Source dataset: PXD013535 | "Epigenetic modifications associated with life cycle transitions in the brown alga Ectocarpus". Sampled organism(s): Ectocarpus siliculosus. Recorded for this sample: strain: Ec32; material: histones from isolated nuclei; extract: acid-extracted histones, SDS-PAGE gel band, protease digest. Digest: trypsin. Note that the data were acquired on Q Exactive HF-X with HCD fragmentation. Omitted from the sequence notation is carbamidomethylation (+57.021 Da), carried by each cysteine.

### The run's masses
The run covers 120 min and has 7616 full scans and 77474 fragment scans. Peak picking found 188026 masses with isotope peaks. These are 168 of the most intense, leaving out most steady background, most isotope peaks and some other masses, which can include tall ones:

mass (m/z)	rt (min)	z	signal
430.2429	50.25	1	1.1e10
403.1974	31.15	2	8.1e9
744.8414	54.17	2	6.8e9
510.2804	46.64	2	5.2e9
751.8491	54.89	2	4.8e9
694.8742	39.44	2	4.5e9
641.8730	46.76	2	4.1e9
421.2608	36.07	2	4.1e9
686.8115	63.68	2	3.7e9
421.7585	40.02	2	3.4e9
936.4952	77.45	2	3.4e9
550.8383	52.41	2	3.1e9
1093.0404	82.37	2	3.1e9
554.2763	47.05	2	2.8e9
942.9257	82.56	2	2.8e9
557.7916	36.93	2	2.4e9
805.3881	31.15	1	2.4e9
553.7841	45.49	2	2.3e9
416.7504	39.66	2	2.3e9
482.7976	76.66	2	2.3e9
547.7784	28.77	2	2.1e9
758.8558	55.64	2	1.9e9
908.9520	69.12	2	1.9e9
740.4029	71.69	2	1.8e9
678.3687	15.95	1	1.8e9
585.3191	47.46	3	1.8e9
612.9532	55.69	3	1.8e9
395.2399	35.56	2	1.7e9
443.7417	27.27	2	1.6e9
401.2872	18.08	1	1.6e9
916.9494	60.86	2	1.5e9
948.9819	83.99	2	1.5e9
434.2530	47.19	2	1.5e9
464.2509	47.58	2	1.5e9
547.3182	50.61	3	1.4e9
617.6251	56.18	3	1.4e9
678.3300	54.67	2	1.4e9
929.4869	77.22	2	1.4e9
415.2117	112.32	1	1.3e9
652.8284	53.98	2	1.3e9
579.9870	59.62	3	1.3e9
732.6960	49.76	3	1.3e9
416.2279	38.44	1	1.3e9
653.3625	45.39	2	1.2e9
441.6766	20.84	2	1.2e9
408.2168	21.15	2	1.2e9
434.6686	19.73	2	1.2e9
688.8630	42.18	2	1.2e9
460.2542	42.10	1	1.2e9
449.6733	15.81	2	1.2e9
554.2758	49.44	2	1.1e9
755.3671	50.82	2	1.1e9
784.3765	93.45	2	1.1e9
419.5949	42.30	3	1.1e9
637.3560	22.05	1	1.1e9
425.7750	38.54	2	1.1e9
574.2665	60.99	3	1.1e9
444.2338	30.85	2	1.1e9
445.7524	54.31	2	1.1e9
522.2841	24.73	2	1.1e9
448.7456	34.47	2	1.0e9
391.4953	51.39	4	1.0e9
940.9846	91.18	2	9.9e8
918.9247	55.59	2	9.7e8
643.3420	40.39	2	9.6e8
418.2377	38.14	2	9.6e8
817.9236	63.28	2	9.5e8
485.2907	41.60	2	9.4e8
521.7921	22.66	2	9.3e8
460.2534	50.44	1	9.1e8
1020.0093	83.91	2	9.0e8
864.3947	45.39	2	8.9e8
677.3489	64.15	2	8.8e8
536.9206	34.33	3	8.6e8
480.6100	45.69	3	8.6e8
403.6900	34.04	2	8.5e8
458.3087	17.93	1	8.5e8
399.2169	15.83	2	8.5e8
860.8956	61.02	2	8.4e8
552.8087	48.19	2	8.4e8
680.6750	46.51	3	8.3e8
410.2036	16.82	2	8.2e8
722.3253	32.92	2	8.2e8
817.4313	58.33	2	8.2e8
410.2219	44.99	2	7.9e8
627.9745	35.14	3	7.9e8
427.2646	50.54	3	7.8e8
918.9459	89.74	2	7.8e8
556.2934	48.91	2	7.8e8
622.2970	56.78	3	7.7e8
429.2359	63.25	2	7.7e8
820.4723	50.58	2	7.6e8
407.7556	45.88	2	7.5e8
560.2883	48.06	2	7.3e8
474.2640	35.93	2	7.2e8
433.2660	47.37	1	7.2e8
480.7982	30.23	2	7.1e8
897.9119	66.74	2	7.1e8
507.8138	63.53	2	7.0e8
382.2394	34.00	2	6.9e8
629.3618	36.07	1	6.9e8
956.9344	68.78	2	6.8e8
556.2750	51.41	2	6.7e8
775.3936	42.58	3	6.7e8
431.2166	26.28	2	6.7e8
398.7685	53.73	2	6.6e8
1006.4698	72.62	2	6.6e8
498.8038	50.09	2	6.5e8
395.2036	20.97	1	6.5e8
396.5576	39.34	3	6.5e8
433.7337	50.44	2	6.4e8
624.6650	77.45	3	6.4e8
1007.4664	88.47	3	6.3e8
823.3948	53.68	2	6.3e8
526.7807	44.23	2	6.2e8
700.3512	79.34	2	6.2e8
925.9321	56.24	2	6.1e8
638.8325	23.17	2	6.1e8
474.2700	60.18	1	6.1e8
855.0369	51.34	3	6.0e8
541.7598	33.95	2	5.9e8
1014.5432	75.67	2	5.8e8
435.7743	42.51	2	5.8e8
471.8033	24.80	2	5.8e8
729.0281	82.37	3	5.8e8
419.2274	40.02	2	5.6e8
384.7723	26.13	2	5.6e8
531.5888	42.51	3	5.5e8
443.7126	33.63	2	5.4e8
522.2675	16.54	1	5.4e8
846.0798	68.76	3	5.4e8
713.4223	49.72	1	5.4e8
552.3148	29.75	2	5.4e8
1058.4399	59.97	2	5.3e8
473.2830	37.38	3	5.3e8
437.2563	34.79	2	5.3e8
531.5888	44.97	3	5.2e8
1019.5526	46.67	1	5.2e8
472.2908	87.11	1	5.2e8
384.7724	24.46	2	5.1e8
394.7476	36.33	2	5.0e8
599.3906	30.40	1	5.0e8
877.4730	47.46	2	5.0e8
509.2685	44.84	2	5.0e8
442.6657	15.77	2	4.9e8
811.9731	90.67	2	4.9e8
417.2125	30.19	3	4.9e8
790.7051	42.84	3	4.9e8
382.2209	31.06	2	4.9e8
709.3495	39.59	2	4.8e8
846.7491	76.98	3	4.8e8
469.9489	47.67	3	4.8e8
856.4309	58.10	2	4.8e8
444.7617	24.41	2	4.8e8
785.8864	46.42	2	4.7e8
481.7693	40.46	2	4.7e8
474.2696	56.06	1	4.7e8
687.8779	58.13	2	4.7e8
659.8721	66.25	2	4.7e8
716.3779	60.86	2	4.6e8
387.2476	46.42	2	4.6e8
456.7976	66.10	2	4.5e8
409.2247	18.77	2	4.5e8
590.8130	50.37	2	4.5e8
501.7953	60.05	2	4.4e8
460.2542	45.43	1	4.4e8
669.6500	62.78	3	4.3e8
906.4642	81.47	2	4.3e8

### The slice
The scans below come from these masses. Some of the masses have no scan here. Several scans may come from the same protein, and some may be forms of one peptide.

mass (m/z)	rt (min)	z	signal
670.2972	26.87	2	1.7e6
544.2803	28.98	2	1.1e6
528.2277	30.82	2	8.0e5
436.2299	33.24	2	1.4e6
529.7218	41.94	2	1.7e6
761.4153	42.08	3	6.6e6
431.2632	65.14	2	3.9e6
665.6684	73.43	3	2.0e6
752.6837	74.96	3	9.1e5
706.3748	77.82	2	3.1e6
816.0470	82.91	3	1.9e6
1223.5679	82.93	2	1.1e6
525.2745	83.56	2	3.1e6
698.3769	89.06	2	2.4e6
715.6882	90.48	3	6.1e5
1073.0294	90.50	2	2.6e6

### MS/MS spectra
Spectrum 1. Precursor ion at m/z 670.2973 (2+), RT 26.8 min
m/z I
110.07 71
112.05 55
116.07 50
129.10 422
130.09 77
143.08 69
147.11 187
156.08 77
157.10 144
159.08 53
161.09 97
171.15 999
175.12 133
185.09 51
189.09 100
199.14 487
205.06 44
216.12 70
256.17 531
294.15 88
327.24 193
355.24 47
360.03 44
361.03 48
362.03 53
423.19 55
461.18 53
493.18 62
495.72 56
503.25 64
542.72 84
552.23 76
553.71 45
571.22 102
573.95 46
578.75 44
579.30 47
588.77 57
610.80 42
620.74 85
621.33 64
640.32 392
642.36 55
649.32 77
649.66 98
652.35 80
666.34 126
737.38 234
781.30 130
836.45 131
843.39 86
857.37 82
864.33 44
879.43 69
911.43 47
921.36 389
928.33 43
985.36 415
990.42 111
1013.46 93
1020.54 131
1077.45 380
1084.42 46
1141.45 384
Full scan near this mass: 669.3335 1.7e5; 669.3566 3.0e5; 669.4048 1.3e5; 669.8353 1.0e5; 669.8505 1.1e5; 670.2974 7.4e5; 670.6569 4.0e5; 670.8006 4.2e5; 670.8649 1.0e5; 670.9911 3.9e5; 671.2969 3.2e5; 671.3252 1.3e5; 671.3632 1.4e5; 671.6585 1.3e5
Interpreted peaks: 147.11 [y1]; 294.15 [y2]; 423.19 [y3]; 552.23 [y4]; 781.30 [y6]; 928.33 [y7]; 985.36 [y8]; 493.18 [y8^2]; 1084.42 [y9]; 542.72 [y9^2]; 1141.45 [y10]; 571.22 [y10^2]; 199.14 [b2]; 256.17 [b3]; 355.24 [b4]; 129.10 [y1-H2O]; 130.09 [y1-NH3]; 864.33 [y7-CH4SO]; 921.36 [y8-CH4SO]; 461.18 [y8-CH4SO^2]; 1077.45 [y10-CH4SO]; 171.15 [a2]; 327.24 [a4]; 157.10 [int. VG]; 205.06 [int. GM[+15.9949]]
Candidate peptides:
* VVGVGM[+15.9949]NDEEM[+15.9949]K, 99%
Protein: Methyltransferase type 11 domain-containing protein (Esi_0117_0075, D7FI59)

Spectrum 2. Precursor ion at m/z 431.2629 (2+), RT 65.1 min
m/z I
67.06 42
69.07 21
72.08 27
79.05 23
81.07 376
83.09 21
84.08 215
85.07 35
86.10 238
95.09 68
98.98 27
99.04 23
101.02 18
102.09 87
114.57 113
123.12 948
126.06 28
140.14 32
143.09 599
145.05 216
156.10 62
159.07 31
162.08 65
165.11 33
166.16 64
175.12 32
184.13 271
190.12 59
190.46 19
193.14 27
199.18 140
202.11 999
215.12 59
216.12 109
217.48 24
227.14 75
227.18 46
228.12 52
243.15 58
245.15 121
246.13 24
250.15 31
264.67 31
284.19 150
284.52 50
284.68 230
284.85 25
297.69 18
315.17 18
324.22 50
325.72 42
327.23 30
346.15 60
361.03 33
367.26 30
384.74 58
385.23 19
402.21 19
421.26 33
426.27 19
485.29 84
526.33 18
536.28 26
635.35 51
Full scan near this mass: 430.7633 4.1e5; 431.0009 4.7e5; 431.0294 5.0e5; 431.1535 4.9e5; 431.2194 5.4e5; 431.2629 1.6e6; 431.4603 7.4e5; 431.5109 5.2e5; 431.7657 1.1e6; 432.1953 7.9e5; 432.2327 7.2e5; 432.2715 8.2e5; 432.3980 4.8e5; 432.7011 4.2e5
Interpreted peaks: 175.12 [y1]; 421.26 [y3]; 536.28 [y4]; 635.35 [y5]; 227.18 [b2]; 199.18 [a2]; 72.08 [V immonium]; 86.10 [L/I immonium]
Candidate peptides:
* LLVDFVR, 90%
Protein: Methyltransferase type 11 domain-containing protein (Esi_0117_0075, D7FI59)

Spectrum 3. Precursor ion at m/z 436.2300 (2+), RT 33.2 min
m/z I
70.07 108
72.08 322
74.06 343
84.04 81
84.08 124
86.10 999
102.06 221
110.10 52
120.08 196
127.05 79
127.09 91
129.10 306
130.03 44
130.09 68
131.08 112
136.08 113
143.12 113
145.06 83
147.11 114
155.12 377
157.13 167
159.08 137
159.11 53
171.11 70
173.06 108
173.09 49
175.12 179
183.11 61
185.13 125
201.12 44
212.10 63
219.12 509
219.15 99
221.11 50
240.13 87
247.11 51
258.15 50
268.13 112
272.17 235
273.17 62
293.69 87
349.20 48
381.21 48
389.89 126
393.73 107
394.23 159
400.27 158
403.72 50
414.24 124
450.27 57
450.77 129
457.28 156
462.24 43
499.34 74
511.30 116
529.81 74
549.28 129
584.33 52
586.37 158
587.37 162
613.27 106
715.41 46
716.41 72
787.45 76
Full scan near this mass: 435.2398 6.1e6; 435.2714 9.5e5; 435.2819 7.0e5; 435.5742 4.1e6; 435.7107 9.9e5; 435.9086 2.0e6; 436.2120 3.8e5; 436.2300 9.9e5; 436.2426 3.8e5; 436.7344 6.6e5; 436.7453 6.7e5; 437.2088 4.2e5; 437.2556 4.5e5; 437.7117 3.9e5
Interpreted peaks: 147.11 [y1]; 457.28 [y4]; 173.06 [b2]; 129.10 [y1-H2O]; 130.09 [y1-NH3]; 145.06 [a2]; 70.07 [P immonium]; 72.08 [V immonium]; 84.04 [E-H2O immonium]; 84.08 [K-NH3 immonium]; 86.10 [L/I immonium]; 102.06 [E immonium]
Candidate peptides:
* GDELPNVK, 90%
Protein: Methyltransferase type 11 domain-containing protein (Esi_0117_0075, D7FI59)
Likely co-fragmented peptide: M[+15.9949]VSALAESVKPR/3 at m/z 435.24, with 175.12 [y1]; 247.11 [b2]; 272.17 [y2]; 400.27 [y3]; 499.34 [y4]; 586.37 [y5]; 715.41 [y6]

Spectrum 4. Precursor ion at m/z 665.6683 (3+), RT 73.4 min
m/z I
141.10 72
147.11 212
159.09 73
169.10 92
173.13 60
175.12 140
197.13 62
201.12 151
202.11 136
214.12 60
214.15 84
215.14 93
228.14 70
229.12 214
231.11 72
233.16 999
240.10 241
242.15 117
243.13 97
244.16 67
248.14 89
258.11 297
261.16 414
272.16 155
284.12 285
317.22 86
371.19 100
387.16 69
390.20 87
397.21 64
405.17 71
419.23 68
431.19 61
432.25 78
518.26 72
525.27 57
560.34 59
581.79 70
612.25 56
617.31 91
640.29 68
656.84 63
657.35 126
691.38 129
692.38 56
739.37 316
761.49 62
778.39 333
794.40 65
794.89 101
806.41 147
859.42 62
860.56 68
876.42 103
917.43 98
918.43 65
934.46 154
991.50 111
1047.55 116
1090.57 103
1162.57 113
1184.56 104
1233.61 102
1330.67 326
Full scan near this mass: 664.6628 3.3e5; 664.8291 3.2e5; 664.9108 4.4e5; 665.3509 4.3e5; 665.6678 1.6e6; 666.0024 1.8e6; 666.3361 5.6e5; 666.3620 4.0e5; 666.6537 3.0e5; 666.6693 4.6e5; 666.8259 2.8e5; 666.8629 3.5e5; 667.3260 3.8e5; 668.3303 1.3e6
Interpreted peaks: 147.11 [y1]; 317.22 [y3]; 432.25 [y4]; 560.34 [y5]; 691.38 [y6]; 806.41 [y7]; 934.46 [y8]; 1047.55 [y9]; 1162.57 [y10]; 581.79 [y10^2]; 1233.61 [y11]; 617.31 [y11^2]; 1330.67 [y12]; 739.37 [y13^2]; 261.16 [b2]; 390.20 [b3]; 518.26 [b4]; 272.16 [y5-NH3^2]; 917.43 [y8-NH3]; 794.40 [y14-H2O^2]; 794.89 [y14-NH3^2]; 859.42 [y15-NH3^2]; 233.16 [a2]; 141.10 [int. PA-CO]; 169.10 [int. PA]; 201.12 [int. DI-CO]; 214.15 [int. IQ-CO]; 215.14 [int. LE-CO]; 229.12 [int. DI]; 240.10 [int. EQ-H2O]; 242.15 [int. IQ]; 243.13 [int. LE]; 258.11 [int. EQ]; 284.12 [int. PAD]; 371.19 [int. LEQ]; 387.16 [int. EQF-H2O]; 397.21 [int. PADI]; 405.17 [int. EQF]; 431.19 [int. FPAD]; 525.27 [int. PADIQ]; 640.29 [int. PADIQD]
Candidate peptides:
* FLEQFPADIQDMKDAVK, 99%
Protein: Phenylalanine--tRNA ligase alpha subunit (Esi_0177_0023, D7FN85)

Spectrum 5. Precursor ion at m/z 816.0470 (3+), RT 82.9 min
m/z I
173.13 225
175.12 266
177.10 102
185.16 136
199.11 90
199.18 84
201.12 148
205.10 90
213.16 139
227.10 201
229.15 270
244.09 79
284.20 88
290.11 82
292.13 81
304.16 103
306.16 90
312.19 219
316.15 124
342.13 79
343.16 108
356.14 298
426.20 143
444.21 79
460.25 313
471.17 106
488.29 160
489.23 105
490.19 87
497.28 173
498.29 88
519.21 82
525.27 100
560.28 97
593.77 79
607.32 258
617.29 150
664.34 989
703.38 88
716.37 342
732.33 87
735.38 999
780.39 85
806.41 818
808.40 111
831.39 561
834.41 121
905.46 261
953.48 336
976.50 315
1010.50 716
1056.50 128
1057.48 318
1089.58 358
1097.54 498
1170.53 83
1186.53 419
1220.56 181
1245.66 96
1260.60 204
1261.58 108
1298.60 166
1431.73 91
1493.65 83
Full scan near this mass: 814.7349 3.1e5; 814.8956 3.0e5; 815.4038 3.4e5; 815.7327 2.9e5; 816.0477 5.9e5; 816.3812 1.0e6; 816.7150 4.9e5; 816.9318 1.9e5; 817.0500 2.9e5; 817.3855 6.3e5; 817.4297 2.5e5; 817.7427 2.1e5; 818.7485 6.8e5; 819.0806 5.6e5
Interpreted peaks: 175.12 [y1]; 304.16 [y2]; 460.25 [y4]; 607.32 [y5]; 664.34 [y6]; 735.38 [y7]; 806.41 [y8]; 953.48 [y9]; 1010.50 [y10]; 1097.54 [y11]; 1260.60 [y12]; 213.16 [b2]; 489.23 [b4]; 560.28 [b5]; 617.29 [b6]; 716.37 [b7]; 831.39 [b8]; 1057.48 [b10]; 1186.53 [b11]; 1493.65 [b14]; 185.16 [a2]; 177.10 [int. GF-CO]; 199.11 [int. PE-CO]; 205.10 [int. GF]; 227.10 [int. PE]; 292.13 [int. SGF]; 342.13 [int. DPE]; 343.16 [int. AGVD]; 356.14 [int. PEE]; 519.21 [int. PEEY]
Candidate peptides:
* VLEM[+15.9949]AGVDPEEYSGFAAGFGVER, 99%
Protein: Phenylalanine--tRNA ligase alpha subunit (Esi_0177_0023, D7FN85)
Likely co-fragmented peptide: TVDAGVLAAMTNPMLK/2 at m/z 816.43, with 201.12 [b2]; 316.15 [b3]; 444.21 [b5]; 488.29 [y4]; 703.38 [y6]; 834.41 [y7]; 905.46 [y8]; 976.50 [y9]; 1089.58 [y10]; 1431.73 [y14]

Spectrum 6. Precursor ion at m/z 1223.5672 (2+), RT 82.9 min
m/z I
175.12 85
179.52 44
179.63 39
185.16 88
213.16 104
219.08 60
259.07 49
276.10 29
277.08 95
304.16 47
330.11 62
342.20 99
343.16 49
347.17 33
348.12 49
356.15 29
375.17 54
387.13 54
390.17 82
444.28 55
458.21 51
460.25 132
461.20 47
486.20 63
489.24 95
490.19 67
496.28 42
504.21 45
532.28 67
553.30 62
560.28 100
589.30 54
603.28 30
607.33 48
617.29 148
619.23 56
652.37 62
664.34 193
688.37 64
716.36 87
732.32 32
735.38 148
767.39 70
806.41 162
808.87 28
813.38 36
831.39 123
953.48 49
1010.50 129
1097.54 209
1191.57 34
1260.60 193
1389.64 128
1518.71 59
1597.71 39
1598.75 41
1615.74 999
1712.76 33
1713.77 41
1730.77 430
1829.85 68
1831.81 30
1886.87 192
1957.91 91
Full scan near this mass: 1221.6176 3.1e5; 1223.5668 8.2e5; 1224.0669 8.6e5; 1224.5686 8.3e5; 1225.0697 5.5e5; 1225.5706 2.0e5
The same neutral mass as scan 5, at another charge and at about the same time. Shared peaks include scan 5's y5, y6, y7, y8, y9, y10, y11 and y12.
Interpreted peaks: 175.12 [y1]; 304.16 [y2]; 460.25 [y4]; 607.33 [y5]; 664.34 [y6]; 735.38 [y7]; 806.41 [y8]; 953.48 [y9]; 1010.50 [y10]; 1097.54 [y11]; 1260.60 [y12]; 1389.64 [y13]; 1615.74 [y15]; 1730.77 [y16]; 1886.87 [y18]; 1957.91 [y19]; 213.16 [b2]; 342.20 [b3]; 489.24 [b4]; 560.28 [b5]; 617.29 [b6]; 716.36 [b7]; 831.39 [b8]; 589.30 [y5-H2O]; 1712.76 [y16-H2O]; 496.28 [b5-CH4SO]; 553.30 [b6-CH4SO]; 652.37 [b7-CH4SO]; 767.39 [b8-CH4SO]; 813.38 [b8-H2O]; 185.16 [a2]; 532.28 [a5]; 688.37 [a7]; 1191.57 [parent-CH4SO^2]; 219.08 [int. M[+15.9949]A]; 259.07 [int. EM[+15.9949]-H2O]; 276.10 [int. M[+15.9949]AG]; 277.08 [int. EM[+15.9949]]; 330.11 [int. EM[+15.9949]A-H2O]; 343.16 [int. AGVD]; 347.17 [int. GFAA]; 348.12 [int. EM[+15.9949]A]; 356.15 [int. PEE]; 375.17 [int. M[+15.9949]AGV]; 390.17 [int. LEM[+15.9949]]; 1713.77 [y16-H2O 13C]
Candidate peptides:
* VLEM[+15.9949]AGVDPEEYSGFAAGFGVER, 99%
Protein: Phenylalanine--tRNA ligase alpha subunit (Esi_0177_0023, D7FN85)

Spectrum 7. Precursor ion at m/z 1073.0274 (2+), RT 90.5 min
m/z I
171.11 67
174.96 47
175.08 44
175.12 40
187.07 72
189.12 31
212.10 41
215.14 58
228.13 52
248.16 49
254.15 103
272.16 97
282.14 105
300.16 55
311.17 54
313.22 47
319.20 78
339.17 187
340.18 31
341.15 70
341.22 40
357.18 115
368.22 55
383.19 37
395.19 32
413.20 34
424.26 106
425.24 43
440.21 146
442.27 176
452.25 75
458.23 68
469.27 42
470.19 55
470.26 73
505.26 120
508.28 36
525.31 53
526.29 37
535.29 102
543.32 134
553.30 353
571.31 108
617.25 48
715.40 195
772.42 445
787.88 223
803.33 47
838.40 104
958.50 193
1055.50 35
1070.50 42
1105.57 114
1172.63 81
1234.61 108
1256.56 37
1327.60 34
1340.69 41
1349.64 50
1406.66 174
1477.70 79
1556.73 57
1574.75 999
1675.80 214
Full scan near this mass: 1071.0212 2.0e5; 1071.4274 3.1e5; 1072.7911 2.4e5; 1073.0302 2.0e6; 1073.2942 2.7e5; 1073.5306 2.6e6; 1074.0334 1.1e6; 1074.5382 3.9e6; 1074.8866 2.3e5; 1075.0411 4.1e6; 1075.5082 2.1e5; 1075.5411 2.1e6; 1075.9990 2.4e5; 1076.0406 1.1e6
Interpreted peaks: 248.16 [y2]; 319.20 [y3]; 505.26 [y5]; 715.40 [y7]; 772.42 [y8]; 958.50 [y9]; 1105.57 [y10]; 1234.61 [y11]; 1349.64 [y12]; 1406.66 [y13]; 1477.70 [y14]; 1574.75 [y15]; 787.88 [y15^2]; 1675.80 [y16]; 838.40 [y16^2]; 187.07 [b2]; 300.16 [b3]; 357.18 [b4]; 470.26 [b5]; 571.31 [b6]; 1556.73 [y15-H2O]; 282.14 [b3-H2O]; 339.17 [b4-H2O]; 452.25 [b5-H2O]; 272.16 [a3]; 442.27 [a5]; 543.32 [a6]; 171.11 [int. GL]; 215.14 [int. LT]; 228.13 [int. GLG]; 341.15 [int. PAGD]; 341.22 [int. GLGL]; 470.19 [int. PAGDE]; 617.25 [int. PAGDEF]
Candidate peptides:
* EGLGLTPAGDEFWGPLGEATK, 99%
Protein: Methyltransferase type 11 domain-containing protein (Esi_0117_0075, D7FI59)

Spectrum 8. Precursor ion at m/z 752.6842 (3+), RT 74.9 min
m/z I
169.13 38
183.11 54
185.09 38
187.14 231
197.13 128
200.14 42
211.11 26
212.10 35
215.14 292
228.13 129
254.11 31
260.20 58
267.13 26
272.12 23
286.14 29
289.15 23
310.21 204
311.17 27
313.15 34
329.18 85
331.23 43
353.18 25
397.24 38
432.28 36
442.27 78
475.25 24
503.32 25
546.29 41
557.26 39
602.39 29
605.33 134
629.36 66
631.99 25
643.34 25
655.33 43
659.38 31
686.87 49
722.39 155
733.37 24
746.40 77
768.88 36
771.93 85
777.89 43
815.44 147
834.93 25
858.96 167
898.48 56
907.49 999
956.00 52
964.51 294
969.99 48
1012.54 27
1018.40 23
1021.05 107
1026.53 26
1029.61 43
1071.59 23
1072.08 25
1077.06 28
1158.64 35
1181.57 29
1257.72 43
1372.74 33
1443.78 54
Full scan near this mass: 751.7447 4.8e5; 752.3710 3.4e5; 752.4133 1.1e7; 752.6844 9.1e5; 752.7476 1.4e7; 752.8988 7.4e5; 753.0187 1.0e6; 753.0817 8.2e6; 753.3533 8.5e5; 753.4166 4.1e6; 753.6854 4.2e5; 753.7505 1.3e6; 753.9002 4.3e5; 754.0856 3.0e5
Interpreted peaks: none made
Candidate peptides: no peptide assigned
Part of the spectrum fits: LTINPSSVADVEGVRDVATALK/3 at m/z 752.41, with 215.14 [b2]; 260.20 [y2]; 331.23 [y3]; 432.28 [y4]; 503.32 [y5]; 602.39 [y6]; 1029.61 [y10]; 1158.64 [y11]; 1257.72 [y12]; 1372.74 [y13]; 1443.78 [y14]

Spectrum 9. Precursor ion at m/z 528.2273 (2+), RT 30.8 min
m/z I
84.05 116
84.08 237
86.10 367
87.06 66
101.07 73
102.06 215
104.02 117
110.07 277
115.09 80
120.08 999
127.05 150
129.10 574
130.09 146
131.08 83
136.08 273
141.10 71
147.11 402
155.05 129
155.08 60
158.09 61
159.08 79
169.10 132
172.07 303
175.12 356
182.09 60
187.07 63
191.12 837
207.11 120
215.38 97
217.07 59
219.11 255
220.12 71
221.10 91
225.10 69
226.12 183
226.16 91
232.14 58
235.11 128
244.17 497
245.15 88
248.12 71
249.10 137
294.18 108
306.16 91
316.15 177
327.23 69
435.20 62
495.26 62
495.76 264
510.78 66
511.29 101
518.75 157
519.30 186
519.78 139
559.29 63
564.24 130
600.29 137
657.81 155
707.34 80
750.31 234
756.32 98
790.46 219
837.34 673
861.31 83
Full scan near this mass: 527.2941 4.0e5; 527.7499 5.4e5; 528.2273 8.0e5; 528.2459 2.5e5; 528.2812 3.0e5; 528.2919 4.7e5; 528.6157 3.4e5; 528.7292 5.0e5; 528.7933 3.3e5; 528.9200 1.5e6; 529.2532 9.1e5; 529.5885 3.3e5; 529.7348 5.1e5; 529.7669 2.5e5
Interpreted peaks: 175.12 [y1]; 306.16 [y2]; 435.20 [y3]; 564.24 [y4]; 750.31 [y6]; 837.34 [y7]; 219.11 [b2]; 158.09 [y1-NH3]; 191.12 [a2]; 84.05 [E-H2O immonium]; 102.06 [E immonium]; 120.08 [F immonium]
Candidate peptides:
* AFSGEEEMR, 99%
Protein: Methyltransferase type 11 domain-containing protein (Esi_0117_0075, D7FI59)

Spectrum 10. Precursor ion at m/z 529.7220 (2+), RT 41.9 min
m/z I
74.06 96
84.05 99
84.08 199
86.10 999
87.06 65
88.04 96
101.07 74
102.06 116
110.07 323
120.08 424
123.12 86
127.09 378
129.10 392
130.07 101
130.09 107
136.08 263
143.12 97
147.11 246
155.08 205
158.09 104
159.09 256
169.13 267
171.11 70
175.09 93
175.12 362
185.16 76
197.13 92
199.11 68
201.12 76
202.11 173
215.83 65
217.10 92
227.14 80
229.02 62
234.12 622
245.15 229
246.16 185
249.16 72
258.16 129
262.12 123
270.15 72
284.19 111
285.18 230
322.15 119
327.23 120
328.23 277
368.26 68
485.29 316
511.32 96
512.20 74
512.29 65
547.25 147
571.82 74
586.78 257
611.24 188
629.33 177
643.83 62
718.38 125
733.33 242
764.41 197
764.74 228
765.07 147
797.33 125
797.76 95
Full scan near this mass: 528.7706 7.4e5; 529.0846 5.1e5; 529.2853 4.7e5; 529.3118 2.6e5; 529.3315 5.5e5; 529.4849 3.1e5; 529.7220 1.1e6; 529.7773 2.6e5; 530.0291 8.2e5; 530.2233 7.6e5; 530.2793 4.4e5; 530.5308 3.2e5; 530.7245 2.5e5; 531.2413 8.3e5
Interpreted peaks: 175.12 [y1]; 322.15 [y2]; 611.24 [y5]; 797.33 [y6]; 262.12 [b2]; 158.09 [y1-NH3]; 258.16 [y2-CH4SO]; 547.25 [y5-CH4SO]; 733.33 [y6-CH4SO]; 87.06 [a1]; 234.12 [a2]; 88.04 [D immonium]; 120.08 [F immonium]; 159.09 [W immonium]
Candidate peptides:
* NFWSSDM[+15.9949]R, 99%
Protein: Phenylalanine--tRNA ligase alpha subunit (Esi_0177_0023, D7FN85)

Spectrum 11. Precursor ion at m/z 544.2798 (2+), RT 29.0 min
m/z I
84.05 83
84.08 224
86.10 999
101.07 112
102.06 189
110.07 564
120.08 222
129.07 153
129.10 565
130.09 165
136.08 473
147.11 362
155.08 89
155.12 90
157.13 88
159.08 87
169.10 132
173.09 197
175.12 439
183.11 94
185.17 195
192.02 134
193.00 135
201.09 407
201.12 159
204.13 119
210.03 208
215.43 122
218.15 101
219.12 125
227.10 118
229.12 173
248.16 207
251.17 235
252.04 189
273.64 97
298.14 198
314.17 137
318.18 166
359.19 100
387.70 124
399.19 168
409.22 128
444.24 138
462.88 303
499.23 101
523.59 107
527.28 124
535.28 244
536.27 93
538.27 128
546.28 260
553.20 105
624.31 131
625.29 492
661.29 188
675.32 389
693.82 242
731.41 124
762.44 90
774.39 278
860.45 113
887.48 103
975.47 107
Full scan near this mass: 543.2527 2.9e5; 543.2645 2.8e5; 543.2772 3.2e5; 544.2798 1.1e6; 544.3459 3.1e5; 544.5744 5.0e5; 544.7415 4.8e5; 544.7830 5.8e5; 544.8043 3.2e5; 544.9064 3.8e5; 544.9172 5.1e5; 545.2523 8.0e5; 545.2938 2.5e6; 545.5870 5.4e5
Interpreted peaks: 175.12 [y1]; 409.22 [y3]; 546.28 [y4]; 273.64 [y4^2]; 675.32 [y5]; 774.39 [y6]; 387.70 [y6^2]; 887.48 [y7]; 444.24 [y7^2]; 201.09 [b2]; 314.17 [b3]; 102.06 [a1]; 173.09 [a2]; 535.28 [parent-H2O^2]; 84.05 [E-H2O immonium]; 86.10 [L/I immonium]; 110.07 [H immonium]; 136.08 [Y immonium]
Candidate peptides:
* EALVEHYAR, 99%
Protein: Methyltransferase type 11 domain-containing protein (Esi_0117_0075, D7FI59)

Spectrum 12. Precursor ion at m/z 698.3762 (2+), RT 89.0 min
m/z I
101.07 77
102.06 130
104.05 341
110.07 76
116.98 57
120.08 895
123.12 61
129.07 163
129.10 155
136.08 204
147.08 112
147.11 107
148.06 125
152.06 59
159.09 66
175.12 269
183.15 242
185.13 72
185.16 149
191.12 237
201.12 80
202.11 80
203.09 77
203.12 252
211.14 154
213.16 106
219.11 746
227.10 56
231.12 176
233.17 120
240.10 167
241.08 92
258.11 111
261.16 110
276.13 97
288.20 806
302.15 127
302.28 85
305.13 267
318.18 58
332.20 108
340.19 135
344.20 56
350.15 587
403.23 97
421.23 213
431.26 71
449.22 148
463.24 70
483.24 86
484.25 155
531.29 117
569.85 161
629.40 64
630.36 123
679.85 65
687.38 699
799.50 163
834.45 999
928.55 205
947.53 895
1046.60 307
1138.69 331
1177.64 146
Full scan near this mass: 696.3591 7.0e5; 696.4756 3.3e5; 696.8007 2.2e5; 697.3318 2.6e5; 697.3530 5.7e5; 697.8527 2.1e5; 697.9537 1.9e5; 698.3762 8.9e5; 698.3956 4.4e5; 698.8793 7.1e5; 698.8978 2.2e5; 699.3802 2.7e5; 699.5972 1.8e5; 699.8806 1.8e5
Interpreted peaks: 175.12 [y1]; 288.20 [y2]; 403.23 [y3]; 531.29 [y4]; 630.36 [y5]; 687.38 [y6]; 834.45 [y7]; 947.53 [y8]; 1046.60 [y9]; 1177.64 [y10]; 219.11 [b2]; 350.15 [b3]; 449.22 [b4]; 191.12 [a2]; 421.23 [a4]; 185.16 [int. VL-CO]; 203.09 [int. AM]; 203.12 [int. MV-CO]; 213.16 [int. VL]; 231.12 [int. MV]; 233.17 [int. LF-CO]; 261.16 [int. LF]; 302.15 [int. AMV]; 318.18 [int. LFG]; 344.20 [int. MVL]; 101.07 [Q immonium]; 104.05 [M immonium]; 120.08 [F immonium]
Candidate peptides:
* FAMVLFGVQDLR, 99%
Protein: Phenylalanine--tRNA ligase alpha subunit (Esi_0177_0023, D7FN85)

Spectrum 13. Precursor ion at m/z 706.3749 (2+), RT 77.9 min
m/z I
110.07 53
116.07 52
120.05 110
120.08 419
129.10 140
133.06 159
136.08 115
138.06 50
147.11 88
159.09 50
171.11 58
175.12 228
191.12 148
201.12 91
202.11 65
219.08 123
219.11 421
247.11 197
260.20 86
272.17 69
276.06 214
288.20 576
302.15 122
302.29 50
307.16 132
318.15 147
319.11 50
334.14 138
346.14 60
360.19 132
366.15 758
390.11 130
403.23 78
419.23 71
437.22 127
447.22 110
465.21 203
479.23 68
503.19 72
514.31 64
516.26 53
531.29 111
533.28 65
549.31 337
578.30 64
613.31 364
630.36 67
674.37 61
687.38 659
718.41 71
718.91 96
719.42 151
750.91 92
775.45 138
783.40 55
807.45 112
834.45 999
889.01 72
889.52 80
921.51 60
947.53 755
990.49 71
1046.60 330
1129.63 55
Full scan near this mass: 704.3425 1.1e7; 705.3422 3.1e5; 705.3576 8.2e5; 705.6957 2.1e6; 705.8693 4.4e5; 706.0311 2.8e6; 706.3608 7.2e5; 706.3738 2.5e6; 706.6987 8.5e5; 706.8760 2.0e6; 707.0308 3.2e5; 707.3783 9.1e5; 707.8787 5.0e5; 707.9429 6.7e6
Against scan 12, the neutral mass is about 16.00 Da heavier. Recurring here: that scan's y2, y3, y4, y5, y6, y7, y8 and y9. Moved by the same mass: that scan's b3 to 366.15, b4 to 465.21.
Interpreted peaks: 175.12 [y1]; 288.20 [y2]; 403.23 [y3]; 531.29 [y4]; 630.36 [y5]; 687.38 [y6]; 834.45 [y7]; 947.53 [y8]; 1046.60 [y9]; 219.11 [b2]; 366.15 [b3]; 465.21 [b4]; 578.30 [b5]; 302.15 [b3-CH4SO]; 191.12 [a2]; 437.22 [a4]; 674.37 [parent-CH4SO^2]; 219.08 [int. AM[+15.9949]]; 247.11 [int. M[+15.9949]V]; 318.15 [int. AM[+15.9949]V]; 360.19 [int. M[+15.9949]VL]; 120.08 [F immonium]
Candidate peptides:
* FAM[+15.9949]VLFGVQDLR, 99%
Protein: Phenylalanine--tRNA ligase alpha subunit (Esi_0177_0023, D7FN85)

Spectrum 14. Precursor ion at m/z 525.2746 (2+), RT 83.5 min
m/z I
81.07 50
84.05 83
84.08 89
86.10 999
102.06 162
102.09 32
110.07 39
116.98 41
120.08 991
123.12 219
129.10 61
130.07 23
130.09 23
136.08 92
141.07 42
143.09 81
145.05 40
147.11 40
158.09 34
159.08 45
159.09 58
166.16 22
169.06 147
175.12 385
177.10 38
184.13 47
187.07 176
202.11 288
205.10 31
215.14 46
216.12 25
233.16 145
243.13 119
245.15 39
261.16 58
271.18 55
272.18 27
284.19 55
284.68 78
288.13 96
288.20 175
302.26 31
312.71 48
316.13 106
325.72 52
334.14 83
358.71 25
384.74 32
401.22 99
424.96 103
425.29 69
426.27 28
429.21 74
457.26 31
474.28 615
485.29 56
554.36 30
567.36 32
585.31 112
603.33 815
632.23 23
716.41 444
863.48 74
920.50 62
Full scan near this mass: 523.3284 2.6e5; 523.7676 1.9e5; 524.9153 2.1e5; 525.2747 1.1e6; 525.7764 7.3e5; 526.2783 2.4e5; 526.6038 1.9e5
Interpreted peaks: 175.12 [y1]; 288.20 [y2]; 474.28 [y3]; 603.33 [y4]; 716.41 [y5]; 358.71 [y5^2]; 863.48 [y6]; 920.50 [y7]; 187.07 [b2]; 334.14 [b3]; 158.09 [y1-NH3]; 271.18 [y2-NH3]; 457.26 [y3-NH3]; 585.31 [y4-H2O]; 169.06 [b2-H2O]; 316.13 [b3-H2O]; 429.21 [b4-H2O]; 102.06 [a1]; 159.08 [a2]; 177.10 [int. GF-CO]; 205.10 [int. GF]; 215.14 [int. LE-CO]; 233.16 [int. FL-CO]; 243.13 [int. LE]; 261.16 [int. FL]; 84.05 [E-H2O immonium]; 86.10 [L/I immonium]; 120.08 [F immonium]; 159.09 [W immonium]
Candidate peptides:
* EGFLEWLR, 99%
Protein: Methyltransferase type 11 domain-containing protein (Esi_0117_0075, D7FI59)

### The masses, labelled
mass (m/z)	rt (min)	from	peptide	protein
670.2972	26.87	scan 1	VVGVGM[+15.9949]NDEEM[+15.9949]K	Methyltransferase type 11 domain-containing protein (D7FI59)
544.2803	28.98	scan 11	EALVEHYAR	Methyltransferase type 11 domain-containing protein (D7FI59)
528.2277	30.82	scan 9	AFSGEEEMR	Methyltransferase type 11 domain-containing protein (D7FI59)
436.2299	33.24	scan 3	GDELPNVK	Methyltransferase type 11 domain-containing protein (D7FI59)
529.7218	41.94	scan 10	NFWSSDM[+15.9949]R	Phenylalanine--tRNA ligase alpha subunit (D7FN85)
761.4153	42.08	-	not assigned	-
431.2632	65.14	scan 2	LLVDFVR	Methyltransferase type 11 domain-containing protein (D7FI59)
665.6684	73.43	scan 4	FLEQFPADIQDMKDAVK	Phenylalanine--tRNA ligase alpha subunit (D7FN85)
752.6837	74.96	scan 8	not assigned	-
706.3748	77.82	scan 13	FAM[+15.9949]VLFGVQDLR	Phenylalanine--tRNA ligase alpha subunit (D7FN85)
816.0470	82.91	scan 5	VLEM[+15.9949]AGVDPEEYSGFAAGFGVER	Phenylalanine--tRNA ligase alpha subunit (D7FN85)
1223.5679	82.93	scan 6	VLEM[+15.9949]AGVDPEEYSGFAAGFGVER	Phenylalanine--tRNA ligase alpha subunit (D7FN85)
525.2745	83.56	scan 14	EGFLEWLR	Methyltransferase type 11 domain-containing protein (D7FI59)
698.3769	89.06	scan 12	FAMVLFGVQDLR	Phenylalanine--tRNA ligase alpha subunit (D7FN85)
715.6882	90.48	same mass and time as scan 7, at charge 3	EGLGLTPAGDEFWGPLGEATK	Methyltransferase type 11 domain-containing protein (D7FI59)
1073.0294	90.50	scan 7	EGLGLTPAGDEFWGPLGEATK	Methyltransferase type 11 domain-containing protein (D7FI59)

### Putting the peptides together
- Scans 1, 2, 3, 7, 9, 11 and 14: 7 peptides of Methyltransferase type 11 domain-containing protein (Esi_0117_0075, D7FI59). These scans cover residues 77-84, 167-175, 203-214, 408-428, 438-453 and 503-510 of its 545 residues.
- Scans 4, 5, 6, 10, 12 and 13: 4 peptides of Phenylalanine--tRNA ligase alpha subunit (Esi_0177_0023, D7FN85). These scans cover residues 382-441 of its 450 residues.